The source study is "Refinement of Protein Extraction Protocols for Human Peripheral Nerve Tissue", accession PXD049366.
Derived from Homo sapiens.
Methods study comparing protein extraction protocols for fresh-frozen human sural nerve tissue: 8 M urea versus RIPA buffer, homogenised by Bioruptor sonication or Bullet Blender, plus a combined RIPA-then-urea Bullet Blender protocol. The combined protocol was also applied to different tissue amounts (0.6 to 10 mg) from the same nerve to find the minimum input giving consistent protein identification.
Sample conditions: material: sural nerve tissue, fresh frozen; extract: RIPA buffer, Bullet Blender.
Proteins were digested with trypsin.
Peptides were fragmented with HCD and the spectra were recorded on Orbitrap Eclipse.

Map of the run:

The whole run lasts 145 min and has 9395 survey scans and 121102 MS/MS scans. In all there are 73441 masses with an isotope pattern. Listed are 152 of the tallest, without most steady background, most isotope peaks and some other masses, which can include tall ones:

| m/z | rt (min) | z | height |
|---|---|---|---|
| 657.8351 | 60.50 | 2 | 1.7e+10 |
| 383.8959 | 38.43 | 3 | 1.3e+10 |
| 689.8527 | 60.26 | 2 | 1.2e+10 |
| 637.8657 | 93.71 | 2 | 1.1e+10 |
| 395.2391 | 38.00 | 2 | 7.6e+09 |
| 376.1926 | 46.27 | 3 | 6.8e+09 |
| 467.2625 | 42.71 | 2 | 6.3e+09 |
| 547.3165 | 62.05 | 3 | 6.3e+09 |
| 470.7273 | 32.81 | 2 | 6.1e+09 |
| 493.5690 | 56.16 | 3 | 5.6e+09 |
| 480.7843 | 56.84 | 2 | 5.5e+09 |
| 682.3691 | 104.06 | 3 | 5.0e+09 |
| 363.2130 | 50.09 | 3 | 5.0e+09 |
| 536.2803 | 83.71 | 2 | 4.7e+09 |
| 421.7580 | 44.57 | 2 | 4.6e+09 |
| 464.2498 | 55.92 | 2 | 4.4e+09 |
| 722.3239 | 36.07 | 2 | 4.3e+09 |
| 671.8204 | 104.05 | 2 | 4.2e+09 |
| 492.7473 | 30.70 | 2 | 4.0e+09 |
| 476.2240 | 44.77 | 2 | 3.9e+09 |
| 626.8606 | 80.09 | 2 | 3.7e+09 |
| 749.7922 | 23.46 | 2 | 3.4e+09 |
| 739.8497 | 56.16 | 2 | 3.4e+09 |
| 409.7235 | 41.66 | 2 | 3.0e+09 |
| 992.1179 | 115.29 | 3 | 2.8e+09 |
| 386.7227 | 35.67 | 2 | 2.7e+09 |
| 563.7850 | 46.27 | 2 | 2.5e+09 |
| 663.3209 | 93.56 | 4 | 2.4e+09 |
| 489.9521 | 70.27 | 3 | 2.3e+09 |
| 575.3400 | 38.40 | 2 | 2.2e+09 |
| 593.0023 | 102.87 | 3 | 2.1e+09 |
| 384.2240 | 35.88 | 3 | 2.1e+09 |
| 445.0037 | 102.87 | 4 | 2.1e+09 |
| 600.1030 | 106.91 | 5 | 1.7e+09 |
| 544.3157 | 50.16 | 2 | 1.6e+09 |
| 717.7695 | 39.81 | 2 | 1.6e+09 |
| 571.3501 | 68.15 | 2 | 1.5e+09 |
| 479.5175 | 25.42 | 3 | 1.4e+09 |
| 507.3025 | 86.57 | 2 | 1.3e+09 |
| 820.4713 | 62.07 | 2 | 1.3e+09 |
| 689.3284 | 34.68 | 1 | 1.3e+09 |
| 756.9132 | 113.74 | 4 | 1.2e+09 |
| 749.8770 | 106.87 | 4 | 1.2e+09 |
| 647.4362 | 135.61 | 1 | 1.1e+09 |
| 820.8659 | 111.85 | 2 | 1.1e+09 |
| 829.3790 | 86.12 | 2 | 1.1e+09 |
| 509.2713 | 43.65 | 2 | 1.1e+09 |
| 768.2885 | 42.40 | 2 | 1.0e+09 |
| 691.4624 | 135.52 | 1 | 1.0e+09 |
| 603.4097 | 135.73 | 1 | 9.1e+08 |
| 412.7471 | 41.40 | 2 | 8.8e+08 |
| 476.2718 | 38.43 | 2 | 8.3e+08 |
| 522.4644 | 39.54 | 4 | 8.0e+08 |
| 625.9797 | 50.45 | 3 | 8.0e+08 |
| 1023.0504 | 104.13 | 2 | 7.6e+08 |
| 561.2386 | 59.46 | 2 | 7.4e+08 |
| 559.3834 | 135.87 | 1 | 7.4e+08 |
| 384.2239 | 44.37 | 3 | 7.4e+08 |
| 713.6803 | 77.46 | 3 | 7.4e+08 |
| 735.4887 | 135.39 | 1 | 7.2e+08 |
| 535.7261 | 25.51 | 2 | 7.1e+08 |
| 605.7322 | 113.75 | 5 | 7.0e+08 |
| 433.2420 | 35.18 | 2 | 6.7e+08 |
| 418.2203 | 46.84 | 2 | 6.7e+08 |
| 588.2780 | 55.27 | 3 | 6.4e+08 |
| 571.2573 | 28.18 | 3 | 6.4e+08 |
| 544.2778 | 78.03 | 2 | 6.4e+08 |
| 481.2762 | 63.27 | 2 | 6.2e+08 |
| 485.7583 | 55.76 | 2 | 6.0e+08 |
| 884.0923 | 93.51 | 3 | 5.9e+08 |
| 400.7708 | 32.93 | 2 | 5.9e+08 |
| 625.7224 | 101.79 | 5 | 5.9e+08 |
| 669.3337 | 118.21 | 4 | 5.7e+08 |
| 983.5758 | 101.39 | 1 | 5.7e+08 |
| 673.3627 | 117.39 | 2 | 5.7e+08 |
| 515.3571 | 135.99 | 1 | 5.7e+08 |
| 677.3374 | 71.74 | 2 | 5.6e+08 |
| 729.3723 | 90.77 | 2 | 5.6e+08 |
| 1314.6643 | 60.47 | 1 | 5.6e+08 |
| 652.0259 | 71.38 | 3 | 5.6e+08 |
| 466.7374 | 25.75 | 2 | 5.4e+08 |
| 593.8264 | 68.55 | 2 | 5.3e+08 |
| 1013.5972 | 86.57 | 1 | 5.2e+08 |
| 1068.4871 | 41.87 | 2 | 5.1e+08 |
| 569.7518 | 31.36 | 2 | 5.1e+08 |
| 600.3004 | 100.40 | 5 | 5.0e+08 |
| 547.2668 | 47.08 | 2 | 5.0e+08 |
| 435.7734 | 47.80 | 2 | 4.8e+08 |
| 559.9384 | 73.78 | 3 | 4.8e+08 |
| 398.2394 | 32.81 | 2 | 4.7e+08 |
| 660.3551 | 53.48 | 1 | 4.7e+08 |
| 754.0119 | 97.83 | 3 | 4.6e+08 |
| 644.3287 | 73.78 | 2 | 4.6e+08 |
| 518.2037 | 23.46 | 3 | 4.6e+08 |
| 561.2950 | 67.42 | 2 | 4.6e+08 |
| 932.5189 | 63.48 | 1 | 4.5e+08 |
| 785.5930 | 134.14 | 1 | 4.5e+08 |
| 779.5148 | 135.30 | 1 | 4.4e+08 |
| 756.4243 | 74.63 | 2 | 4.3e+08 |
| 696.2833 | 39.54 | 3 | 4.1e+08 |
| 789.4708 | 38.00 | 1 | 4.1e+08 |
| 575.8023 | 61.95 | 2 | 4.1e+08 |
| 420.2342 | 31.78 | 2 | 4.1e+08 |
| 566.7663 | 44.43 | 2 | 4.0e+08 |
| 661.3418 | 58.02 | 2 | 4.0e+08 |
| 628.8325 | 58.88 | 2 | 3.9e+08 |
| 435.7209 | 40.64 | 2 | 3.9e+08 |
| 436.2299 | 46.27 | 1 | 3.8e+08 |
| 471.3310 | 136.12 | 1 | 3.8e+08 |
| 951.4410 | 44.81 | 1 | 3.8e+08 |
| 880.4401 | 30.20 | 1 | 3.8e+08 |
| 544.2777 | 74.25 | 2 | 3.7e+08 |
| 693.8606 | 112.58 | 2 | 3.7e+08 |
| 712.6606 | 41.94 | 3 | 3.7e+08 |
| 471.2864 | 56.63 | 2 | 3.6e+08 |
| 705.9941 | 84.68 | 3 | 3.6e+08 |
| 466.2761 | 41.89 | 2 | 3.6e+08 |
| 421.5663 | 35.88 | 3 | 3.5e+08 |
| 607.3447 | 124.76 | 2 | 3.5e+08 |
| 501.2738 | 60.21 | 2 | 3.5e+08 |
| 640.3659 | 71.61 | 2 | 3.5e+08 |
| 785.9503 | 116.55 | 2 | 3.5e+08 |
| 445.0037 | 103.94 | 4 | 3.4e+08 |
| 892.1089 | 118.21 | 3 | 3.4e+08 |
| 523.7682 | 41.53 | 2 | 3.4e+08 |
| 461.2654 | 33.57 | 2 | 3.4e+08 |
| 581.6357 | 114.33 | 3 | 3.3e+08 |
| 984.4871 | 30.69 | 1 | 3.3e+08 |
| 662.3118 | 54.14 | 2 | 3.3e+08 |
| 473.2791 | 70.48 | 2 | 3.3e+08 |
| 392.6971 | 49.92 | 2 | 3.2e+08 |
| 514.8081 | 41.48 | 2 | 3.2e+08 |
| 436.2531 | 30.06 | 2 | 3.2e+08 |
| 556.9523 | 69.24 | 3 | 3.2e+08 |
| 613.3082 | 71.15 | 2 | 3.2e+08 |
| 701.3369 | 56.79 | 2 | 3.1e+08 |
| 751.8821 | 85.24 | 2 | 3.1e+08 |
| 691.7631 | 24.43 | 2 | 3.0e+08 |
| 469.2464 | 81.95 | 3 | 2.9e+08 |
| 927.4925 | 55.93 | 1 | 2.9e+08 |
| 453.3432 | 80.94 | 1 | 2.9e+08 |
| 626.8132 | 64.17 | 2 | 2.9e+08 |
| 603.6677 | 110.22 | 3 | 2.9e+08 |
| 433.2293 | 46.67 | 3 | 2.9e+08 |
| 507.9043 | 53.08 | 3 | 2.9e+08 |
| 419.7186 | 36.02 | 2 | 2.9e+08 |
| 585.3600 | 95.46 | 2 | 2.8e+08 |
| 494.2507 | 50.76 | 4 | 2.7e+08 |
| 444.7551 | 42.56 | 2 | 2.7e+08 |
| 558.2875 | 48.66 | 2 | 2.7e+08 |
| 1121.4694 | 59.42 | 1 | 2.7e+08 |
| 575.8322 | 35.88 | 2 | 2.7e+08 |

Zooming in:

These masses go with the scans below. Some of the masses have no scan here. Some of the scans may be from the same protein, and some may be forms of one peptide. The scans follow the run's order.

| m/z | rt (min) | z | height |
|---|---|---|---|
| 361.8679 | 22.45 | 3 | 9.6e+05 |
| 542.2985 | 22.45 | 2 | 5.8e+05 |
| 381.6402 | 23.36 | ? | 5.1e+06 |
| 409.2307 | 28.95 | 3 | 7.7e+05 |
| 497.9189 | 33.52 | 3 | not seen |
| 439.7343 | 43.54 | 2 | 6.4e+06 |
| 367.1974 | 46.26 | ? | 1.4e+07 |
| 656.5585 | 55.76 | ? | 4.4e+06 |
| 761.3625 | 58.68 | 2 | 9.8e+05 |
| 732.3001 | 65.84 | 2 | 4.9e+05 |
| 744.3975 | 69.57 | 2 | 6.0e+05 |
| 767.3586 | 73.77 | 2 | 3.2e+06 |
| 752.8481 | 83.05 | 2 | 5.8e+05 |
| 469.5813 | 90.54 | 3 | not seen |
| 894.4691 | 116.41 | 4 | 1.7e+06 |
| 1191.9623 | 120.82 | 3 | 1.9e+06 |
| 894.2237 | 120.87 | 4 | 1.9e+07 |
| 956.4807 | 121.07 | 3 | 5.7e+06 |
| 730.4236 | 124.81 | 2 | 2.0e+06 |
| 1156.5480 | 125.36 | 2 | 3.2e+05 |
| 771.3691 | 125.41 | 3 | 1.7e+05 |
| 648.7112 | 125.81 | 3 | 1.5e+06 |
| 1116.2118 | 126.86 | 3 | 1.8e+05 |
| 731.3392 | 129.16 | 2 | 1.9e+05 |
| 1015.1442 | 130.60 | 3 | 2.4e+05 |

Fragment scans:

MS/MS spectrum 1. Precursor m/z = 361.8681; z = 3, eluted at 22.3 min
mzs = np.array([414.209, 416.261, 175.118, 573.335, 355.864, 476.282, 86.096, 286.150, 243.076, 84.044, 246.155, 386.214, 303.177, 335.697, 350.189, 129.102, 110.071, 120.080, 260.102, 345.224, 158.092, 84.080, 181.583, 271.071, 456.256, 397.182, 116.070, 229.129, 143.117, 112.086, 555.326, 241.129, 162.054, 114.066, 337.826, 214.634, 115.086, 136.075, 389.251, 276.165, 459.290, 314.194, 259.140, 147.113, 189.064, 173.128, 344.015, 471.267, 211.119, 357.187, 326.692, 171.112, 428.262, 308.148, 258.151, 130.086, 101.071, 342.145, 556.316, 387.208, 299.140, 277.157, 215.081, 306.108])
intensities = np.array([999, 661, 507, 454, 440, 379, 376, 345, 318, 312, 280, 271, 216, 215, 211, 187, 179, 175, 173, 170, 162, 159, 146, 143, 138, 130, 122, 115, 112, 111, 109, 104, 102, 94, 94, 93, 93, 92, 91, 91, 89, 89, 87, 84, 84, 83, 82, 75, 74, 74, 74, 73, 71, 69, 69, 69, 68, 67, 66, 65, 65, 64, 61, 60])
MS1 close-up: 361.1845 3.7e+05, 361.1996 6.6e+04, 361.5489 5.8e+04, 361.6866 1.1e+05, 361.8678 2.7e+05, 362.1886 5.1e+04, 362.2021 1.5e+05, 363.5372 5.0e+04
Candidates:
- REQPPSLTR (very strong, 99%)
Source protein: Coagulation factor XII (F12, P00748)
What each peak is: {"immonium E-H2O": 84.044, "immonium L/I": 86.096, "immonium Q": 101.071, "immonium R-NH3": 112.086, "y1-NH3": 158.092, "y1": 175.118, "y2-NH3": 259.140, "y2": 276.165, "b2": 286.150, "y6-H2O²⁺": 326.692, "y6²⁺": 335.697, "p-H2O³⁺": 355.864, "a3": 386.214, "y3": 389.251, "b3-NH3": 397.182, "b3": 414.209, "y4": 476.282, "y5-H2O": 555.326, "y5": 573.335}

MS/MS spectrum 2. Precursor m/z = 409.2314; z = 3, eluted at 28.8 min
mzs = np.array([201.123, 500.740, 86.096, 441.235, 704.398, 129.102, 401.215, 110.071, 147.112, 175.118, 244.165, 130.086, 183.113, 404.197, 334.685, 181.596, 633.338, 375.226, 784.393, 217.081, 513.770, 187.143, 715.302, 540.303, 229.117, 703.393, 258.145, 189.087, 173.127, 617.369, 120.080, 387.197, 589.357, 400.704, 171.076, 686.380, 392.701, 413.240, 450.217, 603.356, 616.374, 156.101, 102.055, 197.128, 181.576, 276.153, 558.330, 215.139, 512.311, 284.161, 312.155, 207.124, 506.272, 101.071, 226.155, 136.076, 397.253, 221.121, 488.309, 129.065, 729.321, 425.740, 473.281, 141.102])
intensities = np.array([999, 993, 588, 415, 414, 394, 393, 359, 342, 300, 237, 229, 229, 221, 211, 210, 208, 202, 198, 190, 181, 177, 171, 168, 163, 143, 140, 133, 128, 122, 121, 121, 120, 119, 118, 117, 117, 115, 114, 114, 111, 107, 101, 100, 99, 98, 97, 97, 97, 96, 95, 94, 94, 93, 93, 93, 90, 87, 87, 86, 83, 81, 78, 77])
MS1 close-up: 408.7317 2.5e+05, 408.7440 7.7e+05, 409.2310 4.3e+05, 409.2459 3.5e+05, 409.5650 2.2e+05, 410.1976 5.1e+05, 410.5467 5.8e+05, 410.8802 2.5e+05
Candidates:
- RFHVQLSNPK (very strong, 99%)
Source protein: Integrin beta-4 (ITGB4, P16144)
What each peak is: {"immonium L/I": 86.096, "immonium Q": 101.071, "immonium H": 110.071, "immonium F": 120.080, "y1-H2O": 129.102, "y1-NH3": 130.086, "y1": 147.112, "b3²⁺": 221.121, "y2-H2O": 226.155, "y2": 244.165, "b5²⁺": 334.685, "a3": 413.240, "b7-H2O²⁺": 425.740, "b3": 441.235, "a4": 512.311, "b4": 540.303, "y6": 686.380}

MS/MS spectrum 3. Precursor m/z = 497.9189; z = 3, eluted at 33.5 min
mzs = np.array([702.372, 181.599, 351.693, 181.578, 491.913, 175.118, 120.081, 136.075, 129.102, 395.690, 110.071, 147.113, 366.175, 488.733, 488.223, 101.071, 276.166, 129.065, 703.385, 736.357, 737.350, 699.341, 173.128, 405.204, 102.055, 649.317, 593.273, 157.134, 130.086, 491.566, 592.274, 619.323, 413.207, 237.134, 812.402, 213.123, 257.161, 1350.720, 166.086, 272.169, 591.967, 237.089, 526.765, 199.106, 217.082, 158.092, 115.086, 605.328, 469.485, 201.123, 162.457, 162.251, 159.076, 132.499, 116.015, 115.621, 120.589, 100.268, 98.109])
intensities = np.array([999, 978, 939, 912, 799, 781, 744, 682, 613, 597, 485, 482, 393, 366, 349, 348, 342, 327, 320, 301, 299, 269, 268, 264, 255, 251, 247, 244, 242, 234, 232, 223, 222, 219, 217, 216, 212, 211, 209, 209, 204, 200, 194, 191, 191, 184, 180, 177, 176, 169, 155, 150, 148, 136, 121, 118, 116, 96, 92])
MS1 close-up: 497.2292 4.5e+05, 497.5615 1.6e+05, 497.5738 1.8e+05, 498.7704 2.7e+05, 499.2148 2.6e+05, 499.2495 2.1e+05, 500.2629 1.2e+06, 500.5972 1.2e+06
Candidates:
- VHEPEPTPTVETR (very strong, 99%)
Source protein: Monocarboxylate transporter 8 (SLC16A2, P36021)
What each peak is: {"immonium E": 102.055, "immonium H": 110.071, "y1-NH3": 158.092, "y1": 175.118, "b2": 237.134, "y2": 276.166, "y6²⁺": 351.693, "b3": 366.175, "b7²⁺": 395.690, "y3": 405.204, "p-H2O³⁺": 491.913, "b5": 592.274, "y5": 605.328, "y6": 702.372}

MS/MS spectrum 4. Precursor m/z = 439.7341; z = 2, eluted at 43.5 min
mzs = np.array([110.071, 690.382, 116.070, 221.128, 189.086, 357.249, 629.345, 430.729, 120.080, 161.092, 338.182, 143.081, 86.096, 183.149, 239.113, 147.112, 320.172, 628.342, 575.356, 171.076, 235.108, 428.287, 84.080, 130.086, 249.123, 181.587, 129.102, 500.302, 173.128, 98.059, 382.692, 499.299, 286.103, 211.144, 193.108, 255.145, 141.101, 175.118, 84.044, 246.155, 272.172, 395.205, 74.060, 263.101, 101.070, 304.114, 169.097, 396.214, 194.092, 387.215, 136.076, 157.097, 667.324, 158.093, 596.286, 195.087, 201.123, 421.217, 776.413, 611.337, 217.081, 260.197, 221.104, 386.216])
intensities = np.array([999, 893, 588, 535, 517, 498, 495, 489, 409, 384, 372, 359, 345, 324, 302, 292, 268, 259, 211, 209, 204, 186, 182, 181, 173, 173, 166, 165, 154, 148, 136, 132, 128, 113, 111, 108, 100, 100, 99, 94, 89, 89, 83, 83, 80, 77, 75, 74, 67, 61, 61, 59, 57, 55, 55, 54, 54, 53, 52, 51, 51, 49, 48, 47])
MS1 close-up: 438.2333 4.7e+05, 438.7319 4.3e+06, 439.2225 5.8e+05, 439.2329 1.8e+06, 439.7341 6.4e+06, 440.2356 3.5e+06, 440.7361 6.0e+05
Candidates:
- STDFAPIK (very strong, 99%)
Source protein: Microtubule-associated protein 1B (MAP1B, P46821)
What each peak is: {"immonium T": 74.060, "immonium K-NH3": 84.080, "immonium L/I": 86.096, "immonium F": 120.080, "y1-H2O": 129.102, "y1-NH3": 130.086, "y1": 147.112, "a2": 161.092, "b2-H2O": 171.076, "b2": 189.086, "y2": 260.197, "b3-H2O": 286.103, "b3": 304.114, "y3": 357.249, "y7-H2O²⁺": 387.215, "y7²⁺": 396.214, "y4": 428.287, "p-H2O²⁺": 430.729, "y5": 575.356, "y6": 690.382}

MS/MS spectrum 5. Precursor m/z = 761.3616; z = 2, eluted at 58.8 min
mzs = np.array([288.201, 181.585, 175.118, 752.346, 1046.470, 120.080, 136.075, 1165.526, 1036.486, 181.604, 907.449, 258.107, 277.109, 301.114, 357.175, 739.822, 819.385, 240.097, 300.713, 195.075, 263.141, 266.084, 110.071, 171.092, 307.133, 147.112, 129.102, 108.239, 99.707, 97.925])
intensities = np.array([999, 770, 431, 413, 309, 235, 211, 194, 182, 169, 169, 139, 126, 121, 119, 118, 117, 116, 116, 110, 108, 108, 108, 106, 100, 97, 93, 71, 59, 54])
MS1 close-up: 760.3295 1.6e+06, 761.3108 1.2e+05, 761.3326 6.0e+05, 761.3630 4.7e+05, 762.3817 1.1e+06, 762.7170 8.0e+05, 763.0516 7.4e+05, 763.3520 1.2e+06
Candidates:
- QEVEENLNEVYR (strong, 90%)
Source protein: Integrin beta-4 (ITGB4, P16144)
What each peak is: {"immonium Y": 136.075, "y1": 175.118, "b2-H2O": 240.097, "b2": 258.107, "b3": 357.175, "p-H2O²⁺": 752.346, "y7": 907.449, "y8": 1036.486, "y9": 1165.526}

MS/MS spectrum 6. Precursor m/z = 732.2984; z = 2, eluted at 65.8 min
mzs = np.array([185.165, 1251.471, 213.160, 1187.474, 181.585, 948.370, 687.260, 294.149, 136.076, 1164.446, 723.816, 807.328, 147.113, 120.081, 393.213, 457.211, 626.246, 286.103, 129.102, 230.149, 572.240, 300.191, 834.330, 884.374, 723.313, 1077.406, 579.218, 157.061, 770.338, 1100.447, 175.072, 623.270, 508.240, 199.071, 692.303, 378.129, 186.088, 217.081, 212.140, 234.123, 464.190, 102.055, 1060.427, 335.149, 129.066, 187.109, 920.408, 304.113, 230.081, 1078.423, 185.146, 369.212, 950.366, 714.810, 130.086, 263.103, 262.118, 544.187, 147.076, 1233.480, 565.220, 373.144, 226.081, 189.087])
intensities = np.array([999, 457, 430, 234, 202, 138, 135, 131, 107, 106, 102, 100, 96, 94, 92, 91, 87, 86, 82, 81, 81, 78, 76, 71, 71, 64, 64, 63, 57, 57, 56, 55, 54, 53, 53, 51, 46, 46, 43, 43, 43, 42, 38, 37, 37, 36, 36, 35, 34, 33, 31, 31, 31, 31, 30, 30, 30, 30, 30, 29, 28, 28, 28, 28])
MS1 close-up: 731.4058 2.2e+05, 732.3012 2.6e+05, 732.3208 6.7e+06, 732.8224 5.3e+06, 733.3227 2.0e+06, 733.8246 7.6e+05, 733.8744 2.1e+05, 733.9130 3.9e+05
Candidates:
- [Gln->pyro-Glu]-QSGQC[Carbamidomethyl]LDIDEC[Carbamidomethyl]R (strong, 90%)
Source protein: Fibulin-5 (FBLN5, Q9UBX5)
What each peak is: {"immonium E": 102.055, "b2": 199.071, "y2": 335.149, "y3": 464.190, "y4": 579.218, "y5": 692.303, "y6": 807.328, "y7": 920.408}
Likely co-fragmented peptide: LVSSENFDDYM[Oxidation]K (2+), giving y1 147.113, b2 213.160, y2 294.149, b3 300.191, y3 457.211, y4 572.240, y5 687.260, y6 834.330, y7 948.370, y9 1164.446

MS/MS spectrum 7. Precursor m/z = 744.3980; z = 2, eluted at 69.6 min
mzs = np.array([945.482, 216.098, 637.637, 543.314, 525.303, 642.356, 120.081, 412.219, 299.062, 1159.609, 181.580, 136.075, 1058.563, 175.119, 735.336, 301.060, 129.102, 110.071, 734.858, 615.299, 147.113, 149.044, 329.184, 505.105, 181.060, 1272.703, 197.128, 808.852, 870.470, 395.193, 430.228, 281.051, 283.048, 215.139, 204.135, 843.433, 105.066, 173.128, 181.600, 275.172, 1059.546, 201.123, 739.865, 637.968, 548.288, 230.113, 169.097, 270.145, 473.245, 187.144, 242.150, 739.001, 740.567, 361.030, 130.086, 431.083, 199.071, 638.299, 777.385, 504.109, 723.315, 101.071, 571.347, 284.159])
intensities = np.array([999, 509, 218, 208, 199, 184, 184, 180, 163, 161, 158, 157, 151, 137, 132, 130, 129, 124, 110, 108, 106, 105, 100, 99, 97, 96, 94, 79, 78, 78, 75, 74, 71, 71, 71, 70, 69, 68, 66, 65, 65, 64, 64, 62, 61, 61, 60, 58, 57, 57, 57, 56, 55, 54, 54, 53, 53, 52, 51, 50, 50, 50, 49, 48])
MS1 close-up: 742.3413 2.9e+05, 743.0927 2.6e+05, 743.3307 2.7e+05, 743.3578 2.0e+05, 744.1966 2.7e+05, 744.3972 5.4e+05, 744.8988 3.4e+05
Candidates:
- SQLTLPATQC[Carbamidomethyl]LAGK (very strong, 99%)
Source protein: Immunoglobulin heavy constant alpha 1 (IGHA1, P01876)
What each peak is: {"immonium Q": 101.071, "y1-H2O": 129.102, "y1-NH3": 130.086, "y1": 147.113, "int. PA": 169.097, "int. LT-CO": 187.144, "int. LT-H2O": 197.128, "b2-NH3": 199.071, "y2": 204.135, "int. LT": 215.139, "b2": 216.098, "int. TQ": 230.113, "int. QL": 242.150, "int. PAT": 270.145, "y3": 275.172, "b3": 329.184, "b4-H2O": 412.219, "b4": 430.228, "y9²⁺": 473.245, "b5-H2O": 525.303, "b5": 543.314, "y5": 548.288, "y7": 777.385, "y9": 945.482, "y10": 1058.563, "y11": 1159.609, "y12": 1272.703}

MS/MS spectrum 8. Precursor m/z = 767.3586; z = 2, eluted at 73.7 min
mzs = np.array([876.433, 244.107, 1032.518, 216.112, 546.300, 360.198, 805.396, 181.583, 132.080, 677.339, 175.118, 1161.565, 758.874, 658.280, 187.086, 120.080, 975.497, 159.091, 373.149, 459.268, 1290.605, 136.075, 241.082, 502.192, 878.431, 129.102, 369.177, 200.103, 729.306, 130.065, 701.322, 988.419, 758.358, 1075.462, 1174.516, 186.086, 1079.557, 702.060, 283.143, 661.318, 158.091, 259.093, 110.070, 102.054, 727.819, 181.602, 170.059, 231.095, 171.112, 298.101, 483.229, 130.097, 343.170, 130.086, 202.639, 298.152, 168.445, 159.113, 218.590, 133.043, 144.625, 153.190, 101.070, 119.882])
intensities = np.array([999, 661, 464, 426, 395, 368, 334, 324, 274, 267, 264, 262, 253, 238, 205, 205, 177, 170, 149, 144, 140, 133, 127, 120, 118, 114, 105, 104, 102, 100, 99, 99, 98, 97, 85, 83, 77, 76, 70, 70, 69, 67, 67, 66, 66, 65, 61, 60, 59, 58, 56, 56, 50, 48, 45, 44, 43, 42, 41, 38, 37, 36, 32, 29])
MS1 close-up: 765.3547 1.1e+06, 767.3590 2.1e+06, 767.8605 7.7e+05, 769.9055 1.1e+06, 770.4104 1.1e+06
Candidates:
- GWEEGVAQMSVGQR (very strong, 99%)
Source protein: Peptidyl-prolyl cis-trans isomerase FKBP1A (FKBP1A, P62942)
What each peak is: {"immonium Q": 101.070, "immonium E": 102.054, "y1-NH3": 158.091, "immonium W": 159.091, "int. VA": 171.112, "y1": 175.118, "int. GQ": 186.086, "int. AQ": 200.103, "a2": 216.112, "int. EE-CO": 231.095, "int. EE-H2O": 241.082, "b2": 244.107, "int. EE": 259.093, "y3-NH3": 343.170, "y3": 360.198, "b3": 373.149, "y4": 459.268, "b4": 502.192, "y5": 546.300, "b6": 658.280, "y6": 677.339, "p-H2O²⁺": 758.358, "y7": 805.396, "y8": 876.433, "y9": 975.497, "b9": 988.419, "y10": 1032.518, "y11": 1161.565, "b11": 1174.516, "y12": 1290.605}

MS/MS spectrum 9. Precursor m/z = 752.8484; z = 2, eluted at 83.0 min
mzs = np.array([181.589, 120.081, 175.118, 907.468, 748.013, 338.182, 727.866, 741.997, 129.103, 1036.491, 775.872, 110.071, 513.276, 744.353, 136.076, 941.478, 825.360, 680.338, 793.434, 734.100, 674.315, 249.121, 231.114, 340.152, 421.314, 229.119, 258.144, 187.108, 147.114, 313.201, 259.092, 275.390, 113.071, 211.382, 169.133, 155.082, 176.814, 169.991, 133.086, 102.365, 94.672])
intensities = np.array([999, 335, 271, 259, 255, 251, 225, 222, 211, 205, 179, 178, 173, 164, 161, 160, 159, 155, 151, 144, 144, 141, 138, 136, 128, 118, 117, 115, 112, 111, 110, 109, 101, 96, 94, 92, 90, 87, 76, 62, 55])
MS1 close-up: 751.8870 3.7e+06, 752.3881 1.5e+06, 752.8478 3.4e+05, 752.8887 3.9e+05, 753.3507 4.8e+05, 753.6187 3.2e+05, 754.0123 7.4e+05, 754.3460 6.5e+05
Compared with scan 5, this peptide measures about 17.03 Da lighter. Shared peaks include scan 5's y1, y7 and y8. Moved by the same mass: scan 5's b3 to 340.152.
Candidates:
- [Gln->pyro-Glu]-QEVEENLNEVYR (very strong, 99%)
Source protein: Integrin beta-4 (ITGB4, P16144)
What each peak is: {"immonium Y": 136.076, "y1": 175.118, "y2": 338.182, "b3": 340.152, "y5": 680.338, "y6": 793.434, "b7": 825.360, "y7": 907.468, "y8": 1036.491}

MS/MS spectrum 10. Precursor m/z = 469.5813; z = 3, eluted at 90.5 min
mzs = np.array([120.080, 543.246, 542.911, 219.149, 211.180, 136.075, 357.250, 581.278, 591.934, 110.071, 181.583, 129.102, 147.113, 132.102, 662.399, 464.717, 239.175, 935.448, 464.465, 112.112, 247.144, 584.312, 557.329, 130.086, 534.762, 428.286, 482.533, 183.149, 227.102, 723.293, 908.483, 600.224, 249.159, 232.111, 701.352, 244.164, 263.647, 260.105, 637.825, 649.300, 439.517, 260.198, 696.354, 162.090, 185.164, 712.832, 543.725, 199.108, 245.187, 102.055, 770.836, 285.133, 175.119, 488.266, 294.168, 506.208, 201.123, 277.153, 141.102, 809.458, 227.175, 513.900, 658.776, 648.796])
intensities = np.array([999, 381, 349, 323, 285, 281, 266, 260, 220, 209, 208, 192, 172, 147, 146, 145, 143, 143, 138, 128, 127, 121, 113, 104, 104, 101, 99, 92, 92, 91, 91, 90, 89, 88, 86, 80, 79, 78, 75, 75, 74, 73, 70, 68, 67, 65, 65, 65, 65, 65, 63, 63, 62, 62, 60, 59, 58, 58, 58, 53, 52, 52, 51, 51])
Candidates: unknown

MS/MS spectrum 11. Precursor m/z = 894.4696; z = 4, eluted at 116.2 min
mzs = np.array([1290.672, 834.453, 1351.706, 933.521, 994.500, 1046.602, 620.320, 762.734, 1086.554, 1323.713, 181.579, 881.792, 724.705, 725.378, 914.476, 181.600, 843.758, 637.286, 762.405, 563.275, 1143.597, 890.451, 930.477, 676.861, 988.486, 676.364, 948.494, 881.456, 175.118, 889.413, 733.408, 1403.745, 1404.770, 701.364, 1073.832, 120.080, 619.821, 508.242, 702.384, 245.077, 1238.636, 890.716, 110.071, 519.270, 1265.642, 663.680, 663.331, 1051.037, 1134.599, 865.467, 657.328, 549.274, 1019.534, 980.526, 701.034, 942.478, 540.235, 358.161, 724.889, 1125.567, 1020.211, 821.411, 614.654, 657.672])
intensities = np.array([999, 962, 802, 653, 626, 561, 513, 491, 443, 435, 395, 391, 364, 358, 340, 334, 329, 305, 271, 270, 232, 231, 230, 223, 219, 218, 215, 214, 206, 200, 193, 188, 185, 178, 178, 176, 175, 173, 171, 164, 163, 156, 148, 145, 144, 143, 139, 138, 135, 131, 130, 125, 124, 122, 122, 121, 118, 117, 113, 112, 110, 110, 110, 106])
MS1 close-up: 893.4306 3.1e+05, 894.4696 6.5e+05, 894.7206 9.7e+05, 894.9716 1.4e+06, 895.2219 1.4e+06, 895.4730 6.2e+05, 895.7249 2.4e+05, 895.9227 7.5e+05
Candidates:
- SGNTFRPEVHLLPPPSEELALN[Deamidated]ELVTLTC[Carbamidomethyl]LAR (strong, 95%)
Source protein: Immunoglobulin heavy constant alpha 1 (IGHA1, P01876) (or a close relative)
What each peak is: {"immonium H": 110.071, "immonium F": 120.080, "y1": 175.118, "int. N[Deamidated]E": 245.077, "int. LN[Deamidated]E": 358.161, "int. PPPSE": 508.242, "y4": 519.270, "int. PPSEE": 540.235, "b10²⁺": 563.275, "b11²⁺": 619.821, "y5": 620.320, "int. PPPSEE": 637.286, "b6": 663.331, "b12²⁺": 676.364, "b12²⁺ 13C": 676.861, "b19³⁺": 701.034, "b19³⁺ 13C": 701.364, "y12²⁺": 702.384, "b20³⁺": 724.705, "b13²⁺": 724.889, "y6": 733.408, "b21³⁺": 762.405, "b21³⁺ 13C": 762.734, "y7": 834.453, "b23³⁺": 843.758, "b16²⁺": 865.467, "b24³⁺": 881.456, "b24³⁺ 13C": 881.792, "b8": 889.413, "b25³⁺": 914.476, "y8": 933.521, "b9": 988.486, "b18²⁺": 994.500, "b28³⁺": 1019.534, "y9": 1046.602, "b19²⁺": 1051.037, "b20²⁺": 1086.554, "b21-NH3²⁺": 1134.599, "b11": 1238.636, "y11": 1290.672, "a12": 1323.713, "b12": 1351.706, "y12": 1403.745}

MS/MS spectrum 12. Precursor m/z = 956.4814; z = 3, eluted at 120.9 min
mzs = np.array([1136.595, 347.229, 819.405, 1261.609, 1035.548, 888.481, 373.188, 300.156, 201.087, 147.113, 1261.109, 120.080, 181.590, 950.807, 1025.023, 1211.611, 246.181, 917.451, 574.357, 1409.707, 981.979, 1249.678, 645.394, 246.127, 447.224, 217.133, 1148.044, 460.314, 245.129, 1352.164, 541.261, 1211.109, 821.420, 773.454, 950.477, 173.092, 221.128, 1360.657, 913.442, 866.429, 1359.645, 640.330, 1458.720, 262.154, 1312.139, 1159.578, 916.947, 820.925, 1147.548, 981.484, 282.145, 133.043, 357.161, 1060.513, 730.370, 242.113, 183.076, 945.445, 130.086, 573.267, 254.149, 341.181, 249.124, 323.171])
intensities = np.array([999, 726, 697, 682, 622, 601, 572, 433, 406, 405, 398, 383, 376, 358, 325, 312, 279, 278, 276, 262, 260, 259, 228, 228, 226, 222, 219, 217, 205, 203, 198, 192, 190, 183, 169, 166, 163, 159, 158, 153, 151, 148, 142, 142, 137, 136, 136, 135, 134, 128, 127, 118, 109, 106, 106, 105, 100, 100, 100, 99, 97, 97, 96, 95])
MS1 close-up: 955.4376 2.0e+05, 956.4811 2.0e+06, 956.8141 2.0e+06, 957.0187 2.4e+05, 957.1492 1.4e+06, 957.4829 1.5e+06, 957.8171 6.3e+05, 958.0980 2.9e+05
Candidates:
- EAVFPFQPGSVAEVC[Carbamidomethyl]ITFDQANLTVK (very strong, 99%)
Source protein: Galectin-1 (LGALS1, P09382)
What each peak is: {"immonium F": 120.080, "y1-NH3": 130.086, "immonium C(cam)": 133.043, "y1": 147.113, "a2": 173.092, "b2-H2O": 183.076, "b2": 201.087, "int. FP-CO": 217.133, "int. TF-CO": 221.128, "int. PGS": 242.113, "int. FP": 245.129, "y2": 246.181, "int. TF": 249.124, "b3-H2O": 282.145, "b3": 300.156, "int. PGSV": 341.181, "y3": 347.229, "int. PFQ": 373.188, "b4": 447.224, "y4": 460.314, "int. PGSVAE": 541.261, "y5": 574.357, "y6": 645.394, "y7": 773.454, "b7": 819.405, "y8": 888.481, "p-H2O³⁺": 950.477, "p-NH3³⁺": 950.807, "y19²⁺": 1025.023, "y9": 1035.548, "b10": 1060.513, "y10": 1136.595, "b11": 1159.578, "y22²⁺": 1211.109, "y22²⁺ 13C": 1211.611, "y11": 1249.678, "b13": 1359.645, "b13 13C": 1360.657, "y12": 1409.707, "b14": 1458.720}

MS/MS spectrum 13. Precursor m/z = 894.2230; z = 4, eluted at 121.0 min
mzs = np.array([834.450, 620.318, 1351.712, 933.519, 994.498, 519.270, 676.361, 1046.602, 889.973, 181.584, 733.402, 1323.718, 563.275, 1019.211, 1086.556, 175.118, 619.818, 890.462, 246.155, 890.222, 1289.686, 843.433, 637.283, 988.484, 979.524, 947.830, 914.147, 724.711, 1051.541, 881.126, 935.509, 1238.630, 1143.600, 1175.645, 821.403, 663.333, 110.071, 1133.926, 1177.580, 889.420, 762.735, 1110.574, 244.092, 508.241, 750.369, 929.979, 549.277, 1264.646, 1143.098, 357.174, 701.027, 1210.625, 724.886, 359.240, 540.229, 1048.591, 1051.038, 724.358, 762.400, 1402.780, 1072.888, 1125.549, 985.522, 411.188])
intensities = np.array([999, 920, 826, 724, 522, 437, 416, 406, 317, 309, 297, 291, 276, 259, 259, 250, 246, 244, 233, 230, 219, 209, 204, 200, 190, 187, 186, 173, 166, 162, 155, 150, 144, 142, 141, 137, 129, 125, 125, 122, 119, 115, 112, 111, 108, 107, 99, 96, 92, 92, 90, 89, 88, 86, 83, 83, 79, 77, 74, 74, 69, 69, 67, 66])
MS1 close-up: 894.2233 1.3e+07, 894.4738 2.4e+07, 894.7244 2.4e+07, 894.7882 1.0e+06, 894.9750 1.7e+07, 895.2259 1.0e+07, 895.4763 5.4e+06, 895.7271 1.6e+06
Compared with scan 11, the neutral mass is about 0.99 Da lighter. Recurring here: that scan's b21³⁺, y1, y4, y5, y6, y7, y8 and y9. Moved by the same mass, divided by the ion's charge: scan 11's b23³⁺ to 843.433, b24³⁺ to 881.126, b25³⁺ to 914.147, b28³⁺ to 1019.211, y11 to 1289.686.
Candidates:
- SGNTFRPEVHLLPPPSEELALNELVTLTC[Carbamidomethyl]LAR (very strong, 99%)
Source protein: Immunoglobulin heavy constant alpha 1 (IGHA1, P01876) (or a close relative)
What each peak is: {"immonium H": 110.071, "y1": 175.118, "int. NE": 244.092, "y2": 246.155, "int. LNE": 357.174, "y3": 359.240, "int. PPSE": 411.188, "int. PPPSE": 508.241, "y4": 519.270, "int. PPSEE": 540.229, "b10²⁺": 563.275, "b11²⁺": 619.818, "y5": 620.318, "int. PPPSEE": 637.283, "b12²⁺": 676.361, "b19³⁺": 701.027, "b20³⁺": 724.711, "b13²⁺": 724.886, "y6": 733.402, "b21³⁺": 762.400, "b21³⁺ 13C": 762.735, "y7": 834.450, "b23³⁺": 843.433, "b24³⁺": 881.126, "b8": 889.420, "p-NH3⁴⁺": 889.973, "p-NH3⁴⁺ 13C": 890.222, "b25³⁺": 914.147, "b17²⁺": 929.979, "y8": 933.519, "b26³⁺": 947.830, "b27³⁺": 985.522, "b9": 988.484, "b18²⁺": 994.498, "b28³⁺": 1019.211, "y9": 1046.602, "b19²⁺": 1051.038, "b19²⁺ 13C": 1051.541, "b20²⁺": 1086.556, "b10": 1125.549, "b31³⁺": 1133.926, "b21²⁺": 1143.098, "b21²⁺ 13C": 1143.600, "y10": 1175.645, "a11": 1210.625, "b11": 1238.630, "b23²⁺": 1264.646, "y11": 1289.686, "a12": 1323.718, "b12": 1351.712, "y12": 1402.780}

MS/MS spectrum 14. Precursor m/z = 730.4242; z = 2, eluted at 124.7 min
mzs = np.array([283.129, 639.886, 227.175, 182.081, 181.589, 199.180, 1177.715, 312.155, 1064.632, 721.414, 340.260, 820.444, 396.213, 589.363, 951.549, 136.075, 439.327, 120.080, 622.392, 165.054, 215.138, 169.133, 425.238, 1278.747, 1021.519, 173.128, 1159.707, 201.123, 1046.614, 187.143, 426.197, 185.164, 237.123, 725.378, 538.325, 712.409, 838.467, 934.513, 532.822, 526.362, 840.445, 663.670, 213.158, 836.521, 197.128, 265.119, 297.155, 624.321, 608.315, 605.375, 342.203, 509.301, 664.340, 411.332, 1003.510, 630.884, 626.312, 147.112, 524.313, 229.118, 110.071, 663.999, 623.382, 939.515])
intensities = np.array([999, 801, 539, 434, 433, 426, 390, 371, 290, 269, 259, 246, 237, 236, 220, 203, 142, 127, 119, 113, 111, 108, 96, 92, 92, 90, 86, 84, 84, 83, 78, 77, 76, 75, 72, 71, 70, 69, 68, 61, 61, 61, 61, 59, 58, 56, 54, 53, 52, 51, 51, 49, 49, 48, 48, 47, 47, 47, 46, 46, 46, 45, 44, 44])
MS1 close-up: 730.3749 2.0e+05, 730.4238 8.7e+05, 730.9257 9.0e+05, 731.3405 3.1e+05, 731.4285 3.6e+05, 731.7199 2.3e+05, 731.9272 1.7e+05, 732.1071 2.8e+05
Candidates:
- LLIVSNPVDILTY (strong, 95%)
Source protein: L-lactate dehydrogenase A chain (LDHA, P00338) (or a close relative)
What each peak is: {"immonium Y": 136.075, "int. PV-CO": 169.133, "y1": 182.081, "int. IV-CO": 185.164, "int. LT-CO": 187.143, "int. PV": 197.128, "a2": 199.180, "int. DI-CO": 201.123, "int. IV": 213.158, "int. LT": 215.138, "b2": 227.175, "int. DI": 229.118, "y2-H2O": 265.119, "y2": 283.129, "int. PVD": 312.155, "b3": 340.260, "int. DIL": 342.203, "y3": 396.213, "a4": 411.332, "int. PVDI": 425.238, "int. NPVD": 426.197, "b4": 439.327, "y4": 509.301, "b5": 526.362, "int. PVDIL": 538.325, "b6-H2O": 622.392, "y5": 624.321, "p-H2O²⁺": 721.414, "y7": 820.444, "b8": 836.521, "b9": 951.549, "y9-H2O": 1003.510, "y9": 1021.519, "b10-H2O": 1046.614, "b10": 1064.632, "b11-H2O": 1159.707, "b11": 1177.715}

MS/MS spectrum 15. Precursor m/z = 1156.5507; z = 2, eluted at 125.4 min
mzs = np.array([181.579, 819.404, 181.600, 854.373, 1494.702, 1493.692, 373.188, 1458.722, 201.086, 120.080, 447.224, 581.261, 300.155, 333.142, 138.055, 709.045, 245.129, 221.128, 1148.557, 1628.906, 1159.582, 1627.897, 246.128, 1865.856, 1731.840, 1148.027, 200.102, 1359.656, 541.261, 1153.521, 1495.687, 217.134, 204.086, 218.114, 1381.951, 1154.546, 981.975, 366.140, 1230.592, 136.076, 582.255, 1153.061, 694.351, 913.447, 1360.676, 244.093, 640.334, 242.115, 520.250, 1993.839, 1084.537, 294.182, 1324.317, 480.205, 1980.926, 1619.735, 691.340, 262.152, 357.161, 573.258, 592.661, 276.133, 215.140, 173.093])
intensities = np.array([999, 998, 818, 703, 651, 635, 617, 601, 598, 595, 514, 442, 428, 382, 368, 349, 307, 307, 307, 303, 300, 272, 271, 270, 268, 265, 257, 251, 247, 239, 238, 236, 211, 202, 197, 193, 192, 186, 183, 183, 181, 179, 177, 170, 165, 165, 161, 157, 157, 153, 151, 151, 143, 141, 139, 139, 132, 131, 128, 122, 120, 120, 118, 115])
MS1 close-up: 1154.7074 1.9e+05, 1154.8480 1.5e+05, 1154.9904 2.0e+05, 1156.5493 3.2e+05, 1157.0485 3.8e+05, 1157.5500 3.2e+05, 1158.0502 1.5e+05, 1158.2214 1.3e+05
Against scan 12, the neutral mass is about 555.34 Da lighter. Shared peaks include scan 12's b2, b3, b4, b7, b11, b13 and b14. Moved by the same mass: scan 12's y7 to 218.114 (y2 here), y8 to 333.142 (y3 here), y9 to 480.205 (y4 here), y10 to 581.261 (y5 here), y12 to 854.373 (y7 here).
Candidates:
- EAVFPFQPGSVAEVC[Carbamidomethyl]ITFDQA (very strong, 98%)
Source protein: Galectin-1 (LGALS1, P09382)
What each peak is: {"immonium F": 120.080, "a2": 173.093, "y2-H2O": 200.102, "b2": 201.086, "int. IT": 215.140, "int. FP-CO": 217.134, "y2": 218.114, "int. PGS": 242.115, "int. DQ": 244.093, "int. FP": 245.129, "int. FQ": 276.133, "b3": 300.155, "y3": 333.142, "int. PFQ": 373.188, "b4": 447.224, "y4": 480.205, "int. PGSVAE": 541.261, "y5": 581.261, "b6": 691.340, "b7": 819.404, "y7": 854.373, "p-NH3²⁺": 1148.027, "y10": 1153.521, "b11": 1159.582, "b13": 1359.656, "b14": 1458.722, "y14": 1493.692, "y14 13C": 1494.702, "b16": 1731.840, "y17": 1865.856}

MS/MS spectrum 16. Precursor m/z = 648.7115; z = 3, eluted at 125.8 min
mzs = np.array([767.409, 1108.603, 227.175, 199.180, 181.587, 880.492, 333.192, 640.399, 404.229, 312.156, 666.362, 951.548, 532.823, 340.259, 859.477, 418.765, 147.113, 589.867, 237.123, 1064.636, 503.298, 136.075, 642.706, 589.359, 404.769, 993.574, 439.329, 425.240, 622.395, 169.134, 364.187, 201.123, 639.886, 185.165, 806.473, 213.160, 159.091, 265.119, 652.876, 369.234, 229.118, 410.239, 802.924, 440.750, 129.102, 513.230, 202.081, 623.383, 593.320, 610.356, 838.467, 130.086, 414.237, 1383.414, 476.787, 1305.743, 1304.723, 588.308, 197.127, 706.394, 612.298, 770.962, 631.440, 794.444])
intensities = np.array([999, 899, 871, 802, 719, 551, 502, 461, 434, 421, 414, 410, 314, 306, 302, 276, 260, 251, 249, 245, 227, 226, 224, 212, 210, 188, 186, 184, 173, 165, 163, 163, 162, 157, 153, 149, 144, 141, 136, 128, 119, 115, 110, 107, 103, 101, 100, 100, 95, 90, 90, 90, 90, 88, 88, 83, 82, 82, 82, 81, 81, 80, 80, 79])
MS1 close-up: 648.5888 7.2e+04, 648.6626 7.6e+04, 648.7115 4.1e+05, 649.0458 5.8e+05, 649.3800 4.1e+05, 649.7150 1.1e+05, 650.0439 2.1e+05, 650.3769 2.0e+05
Relative to scan 14, the neutral mass is about 484.28 Da heavier. The peaks in common include scan 14's b2, b3, b4, b9 and b10. Shifted by that mass: scan 14's y1 to 666.362 (y5 here), y2 to 767.409 (y6 here), y3 to 880.492 (y7 here), y4 to 993.574 (y8 here), y5 to 1108.603 (y9 here).
Candidates:
- LLIVSNPVDILTYVAWK (strong, 90%)
- LIIVSNPVDILTYVAWK (very weak, 5%)
Leucine and isoleucine cannot be told apart here.
Source protein: L-lactate dehydrogenase A chain (LDHA, P00338) (or a close relative)
What each peak is for the first candidate: {"y1-H2O": 129.102, "y1-NH3": 130.086, "immonium Y": 136.075, "y1": 147.113, "immonium W": 159.091, "int. PV-CO": 169.134, "int. IV-CO": 185.165, "int. PV": 197.127, "a2": 199.180, "int. DI-CO": 201.123, "int. SN": 202.081, "int. IV": 213.160, "b2": 227.175, "int. DI": 229.118, "int. TY-CO": 237.123, "int. TY": 265.119, "int. PVD": 312.156, "y2": 333.192, "b3": 340.259, "int. TYV": 364.187, "y3": 404.229, "int. IVSN": 414.237, "int. PVDI": 425.240, "b4": 439.329, "y7²⁺": 440.750, "y4": 503.298, "b6-H2O": 622.395, "b6": 640.399, "p-H2O³⁺": 642.706, "y5": 666.362, "y6": 767.409, "y15²⁺": 859.477, "y7": 880.492, "b9": 951.548, "y8": 993.574, "b10": 1064.636, "y9": 1108.603, "y11": 1304.723}

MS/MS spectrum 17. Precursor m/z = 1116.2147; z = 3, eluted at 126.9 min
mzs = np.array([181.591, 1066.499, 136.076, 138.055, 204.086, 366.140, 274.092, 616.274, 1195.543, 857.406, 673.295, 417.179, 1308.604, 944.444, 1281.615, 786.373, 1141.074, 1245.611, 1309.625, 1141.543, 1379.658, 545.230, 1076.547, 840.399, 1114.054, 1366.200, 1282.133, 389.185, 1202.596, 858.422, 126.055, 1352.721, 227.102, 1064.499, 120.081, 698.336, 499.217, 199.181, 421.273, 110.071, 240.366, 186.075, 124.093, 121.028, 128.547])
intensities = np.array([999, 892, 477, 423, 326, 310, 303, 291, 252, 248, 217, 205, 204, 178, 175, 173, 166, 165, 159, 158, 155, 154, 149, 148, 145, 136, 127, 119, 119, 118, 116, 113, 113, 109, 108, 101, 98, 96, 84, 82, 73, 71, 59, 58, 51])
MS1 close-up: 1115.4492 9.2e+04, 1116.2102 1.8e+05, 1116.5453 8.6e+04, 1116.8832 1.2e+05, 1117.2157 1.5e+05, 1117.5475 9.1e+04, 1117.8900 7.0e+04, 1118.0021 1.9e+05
Candidates:
- [Gln->pyro-Glu]-QAAYQAGLASPENSEQLIIALEPEAASIYC[Carbamidomethyl]R (strong, 90%)
Source protein: Heat shock 70 kDa protein 12A (HSPA12A, O43301)
What each peak is: {"immonium Y": 136.076, "int. PE": 227.102, "a4": 389.185, "b4": 417.179, "b5": 545.230, "b6": 616.274, "b7": 673.295, "y5": 698.336, "b8": 786.373, "y7": 840.399, "b9": 857.406, "b10": 944.444, "y9": 1066.499, "y10": 1195.543, "y22²⁺": 1245.611, "y11": 1308.604, "y25²⁺": 1366.200, "y12": 1379.658}

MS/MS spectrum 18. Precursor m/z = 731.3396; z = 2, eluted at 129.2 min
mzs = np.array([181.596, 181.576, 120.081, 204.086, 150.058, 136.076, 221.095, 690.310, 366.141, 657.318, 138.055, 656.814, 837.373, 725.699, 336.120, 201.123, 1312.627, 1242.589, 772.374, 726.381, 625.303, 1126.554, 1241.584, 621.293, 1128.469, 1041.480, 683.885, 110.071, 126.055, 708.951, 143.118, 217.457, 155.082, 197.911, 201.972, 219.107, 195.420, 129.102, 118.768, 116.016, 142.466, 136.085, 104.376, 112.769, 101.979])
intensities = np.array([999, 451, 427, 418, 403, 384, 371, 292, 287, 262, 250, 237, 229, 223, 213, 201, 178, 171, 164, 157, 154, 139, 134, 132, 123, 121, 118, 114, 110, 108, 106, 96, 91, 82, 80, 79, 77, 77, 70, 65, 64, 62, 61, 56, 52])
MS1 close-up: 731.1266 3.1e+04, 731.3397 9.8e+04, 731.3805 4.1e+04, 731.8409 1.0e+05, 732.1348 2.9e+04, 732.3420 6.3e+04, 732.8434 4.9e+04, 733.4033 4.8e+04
Candidates:
- YGDPGSLFGFSLAM (very strong, 99%)
Source protein: Integrin alpha-6 (ITGA6, P23229)
What each peak is: {"immonium F": 120.081, "immonium Y": 136.076, "y1": 150.058, "b2": 221.095, "b3": 336.120, "y6": 625.303, "b7": 690.310, "y7": 772.374, "b8": 837.373, "b10": 1041.480, "y11": 1126.554, "b12": 1241.584, "b12 13C": 1242.589, "b13": 1312.627}

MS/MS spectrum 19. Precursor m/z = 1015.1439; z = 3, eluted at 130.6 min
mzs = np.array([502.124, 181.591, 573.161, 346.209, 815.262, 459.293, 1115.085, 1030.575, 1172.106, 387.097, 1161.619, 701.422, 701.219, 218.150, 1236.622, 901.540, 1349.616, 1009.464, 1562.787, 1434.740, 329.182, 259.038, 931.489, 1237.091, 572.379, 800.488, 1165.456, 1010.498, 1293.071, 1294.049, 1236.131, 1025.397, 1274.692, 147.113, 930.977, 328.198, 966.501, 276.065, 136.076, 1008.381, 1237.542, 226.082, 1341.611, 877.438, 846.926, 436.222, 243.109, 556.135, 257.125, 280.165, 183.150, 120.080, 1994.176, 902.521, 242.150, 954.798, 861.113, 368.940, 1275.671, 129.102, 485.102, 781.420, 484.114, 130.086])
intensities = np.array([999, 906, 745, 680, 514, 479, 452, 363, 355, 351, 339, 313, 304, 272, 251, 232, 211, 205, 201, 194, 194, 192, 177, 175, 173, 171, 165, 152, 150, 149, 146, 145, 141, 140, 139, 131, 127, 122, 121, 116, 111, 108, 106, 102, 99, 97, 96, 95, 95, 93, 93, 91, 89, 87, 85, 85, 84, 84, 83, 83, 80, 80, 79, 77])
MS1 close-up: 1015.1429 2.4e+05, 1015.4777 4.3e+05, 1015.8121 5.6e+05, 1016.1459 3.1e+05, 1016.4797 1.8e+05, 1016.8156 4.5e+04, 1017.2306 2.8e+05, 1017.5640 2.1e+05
Candidates:
- C[Pyro-carbamidomethyl]DQDAQNPLSAGLQGAC[Carbamidomethyl]LMETVELLQAK (moderate, 75%)
- something else (very weak, 25%)
Source protein: Dynactin subunit 2 (DCTN2, Q13561), if the peptide is right
What each peak is: {"y1-H2O": 129.102, "y1-NH3": 130.086, "y1": 147.113, "y2": 218.150, "int. LQ": 242.150, "int. QN": 243.109, "int. QGA": 257.125, "b2": 259.038, "y3-H2O": 328.198, "y3-NH3": 329.182, "y3": 346.209, "b3": 387.097, "y4": 459.293, "b4-H2O": 484.114, "b4-NH3": 485.102, "b4": 502.124, "b5-NH3": 556.135, "y5": 572.379, "b5": 573.161, "b6": 701.219, "y6": 701.422, "y7": 800.488, "b7": 815.262, "y8": 901.540, "y17²⁺": 930.977, "y18²⁺": 966.501, "b9-NH3": 1008.381, "p-NH3³⁺": 1009.464, "b9": 1025.397, "y9": 1030.575, "y21²⁺": 1115.085, "y10": 1161.619, "b11-H2O": 1165.456, "y22²⁺": 1172.106, "y23²⁺": 1236.131, "y23²⁺ 13C": 1236.622, "y11": 1274.692, "y12": 1434.740, "y14": 1562.787}

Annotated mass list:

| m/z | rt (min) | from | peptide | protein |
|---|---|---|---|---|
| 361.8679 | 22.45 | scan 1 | REQPPSLTR | F12 |
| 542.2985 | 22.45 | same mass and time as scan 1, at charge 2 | REQPPSLTR | F12 |
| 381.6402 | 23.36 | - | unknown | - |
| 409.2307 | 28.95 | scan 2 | RFHVQLSNPK | ITGB4 |
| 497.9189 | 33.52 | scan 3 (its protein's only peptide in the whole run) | VHEPEPTPTVETR | SLC16A2 (rests on one peptide) |
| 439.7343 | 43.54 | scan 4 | STDFAPIK | MAP1B |
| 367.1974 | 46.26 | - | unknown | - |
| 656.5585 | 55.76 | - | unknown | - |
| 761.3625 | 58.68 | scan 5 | QEVEENLNEVYR | ITGB4 |
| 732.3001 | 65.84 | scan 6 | [Gln->pyro-Glu]-QSGQC[Carbamidomethyl]LDIDEC[Carbamidomethyl]R | FBLN5 |
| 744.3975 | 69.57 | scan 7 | SQLTLPATQC[Carbamidomethyl]LAGK | IGHA1 |
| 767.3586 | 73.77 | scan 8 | GWEEGVAQMSVGQR | FKBP1A |
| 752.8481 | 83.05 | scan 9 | [Gln->pyro-Glu]-QEVEENLNEVYR | ITGB4 |
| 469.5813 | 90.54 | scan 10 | unknown | - |
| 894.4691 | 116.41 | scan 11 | SGNTFRPEVHLLPPPSEELALN[Deamidated]ELVTLTC[Carbamidomethyl]LAR | IGHA1 (or a close relative) |
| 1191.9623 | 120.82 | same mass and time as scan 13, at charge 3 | SGNTFRPEVHLLPPPSEELALNELVTLTC[Carbamidomethyl]LAR | IGHA1 (or a close relative) |
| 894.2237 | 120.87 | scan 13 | SGNTFRPEVHLLPPPSEELALNELVTLTC[Carbamidomethyl]LAR | IGHA1 (or a close relative) |
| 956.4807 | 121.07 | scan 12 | EAVFPFQPGSVAEVC[Carbamidomethyl]ITFDQANLTVK | LGALS1 |
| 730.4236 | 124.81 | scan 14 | LLIVSNPVDILTY | LDHA (or a close relative) |
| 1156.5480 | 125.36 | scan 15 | EAVFPFQPGSVAEVC[Carbamidomethyl]ITFDQA | LGALS1 |
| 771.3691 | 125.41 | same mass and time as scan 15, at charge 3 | EAVFPFQPGSVAEVC[Carbamidomethyl]ITFDQA | LGALS1 |
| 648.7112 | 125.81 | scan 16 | LLIVSNPVDILTYVAWK | LDHA (or a close relative) |
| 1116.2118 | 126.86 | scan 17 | [Gln->pyro-Glu]-QAAYQAGLASPENSEQLIIALEPEAASIYC[Carbamidomethyl]R | HSPA12A |
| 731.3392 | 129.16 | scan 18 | YGDPGSLFGFSLAM | ITGA6 |
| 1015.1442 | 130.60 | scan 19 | C[Pyro-carbamidomethyl]DQDAQNPLSAGLQGAC[Carbamidomethyl]LMETVELLQAK (uncertain) | DCTN2, if the peptide is right |

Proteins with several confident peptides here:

- Scans 2, 5 and 9: 2 peptides of Integrin beta-4 (ITGB4, P16144). These scans cover residues 845-856 and 1078-1087 of its 1822 residues.
- Scans 7, 11 and 13: 2 peptides of Immunoglobulin heavy constant alpha 1 (IGHA1, P01876). These scans cover residues 68-81 and 222-253 of its 398 residues. 1 of the peptides could also come from a close relative.
- Scans 12 and 15: 2 peptides of Galectin-1 (LGALS1, P09382). These scans cover residues 75-100 of its 135 residues.
- Scans 14 and 16: 2 peptides of L-lactate dehydrogenase A chain (LDHA, P00338). These scans cover residues 133-149 of its 332 residues. Each could also come from a close relative.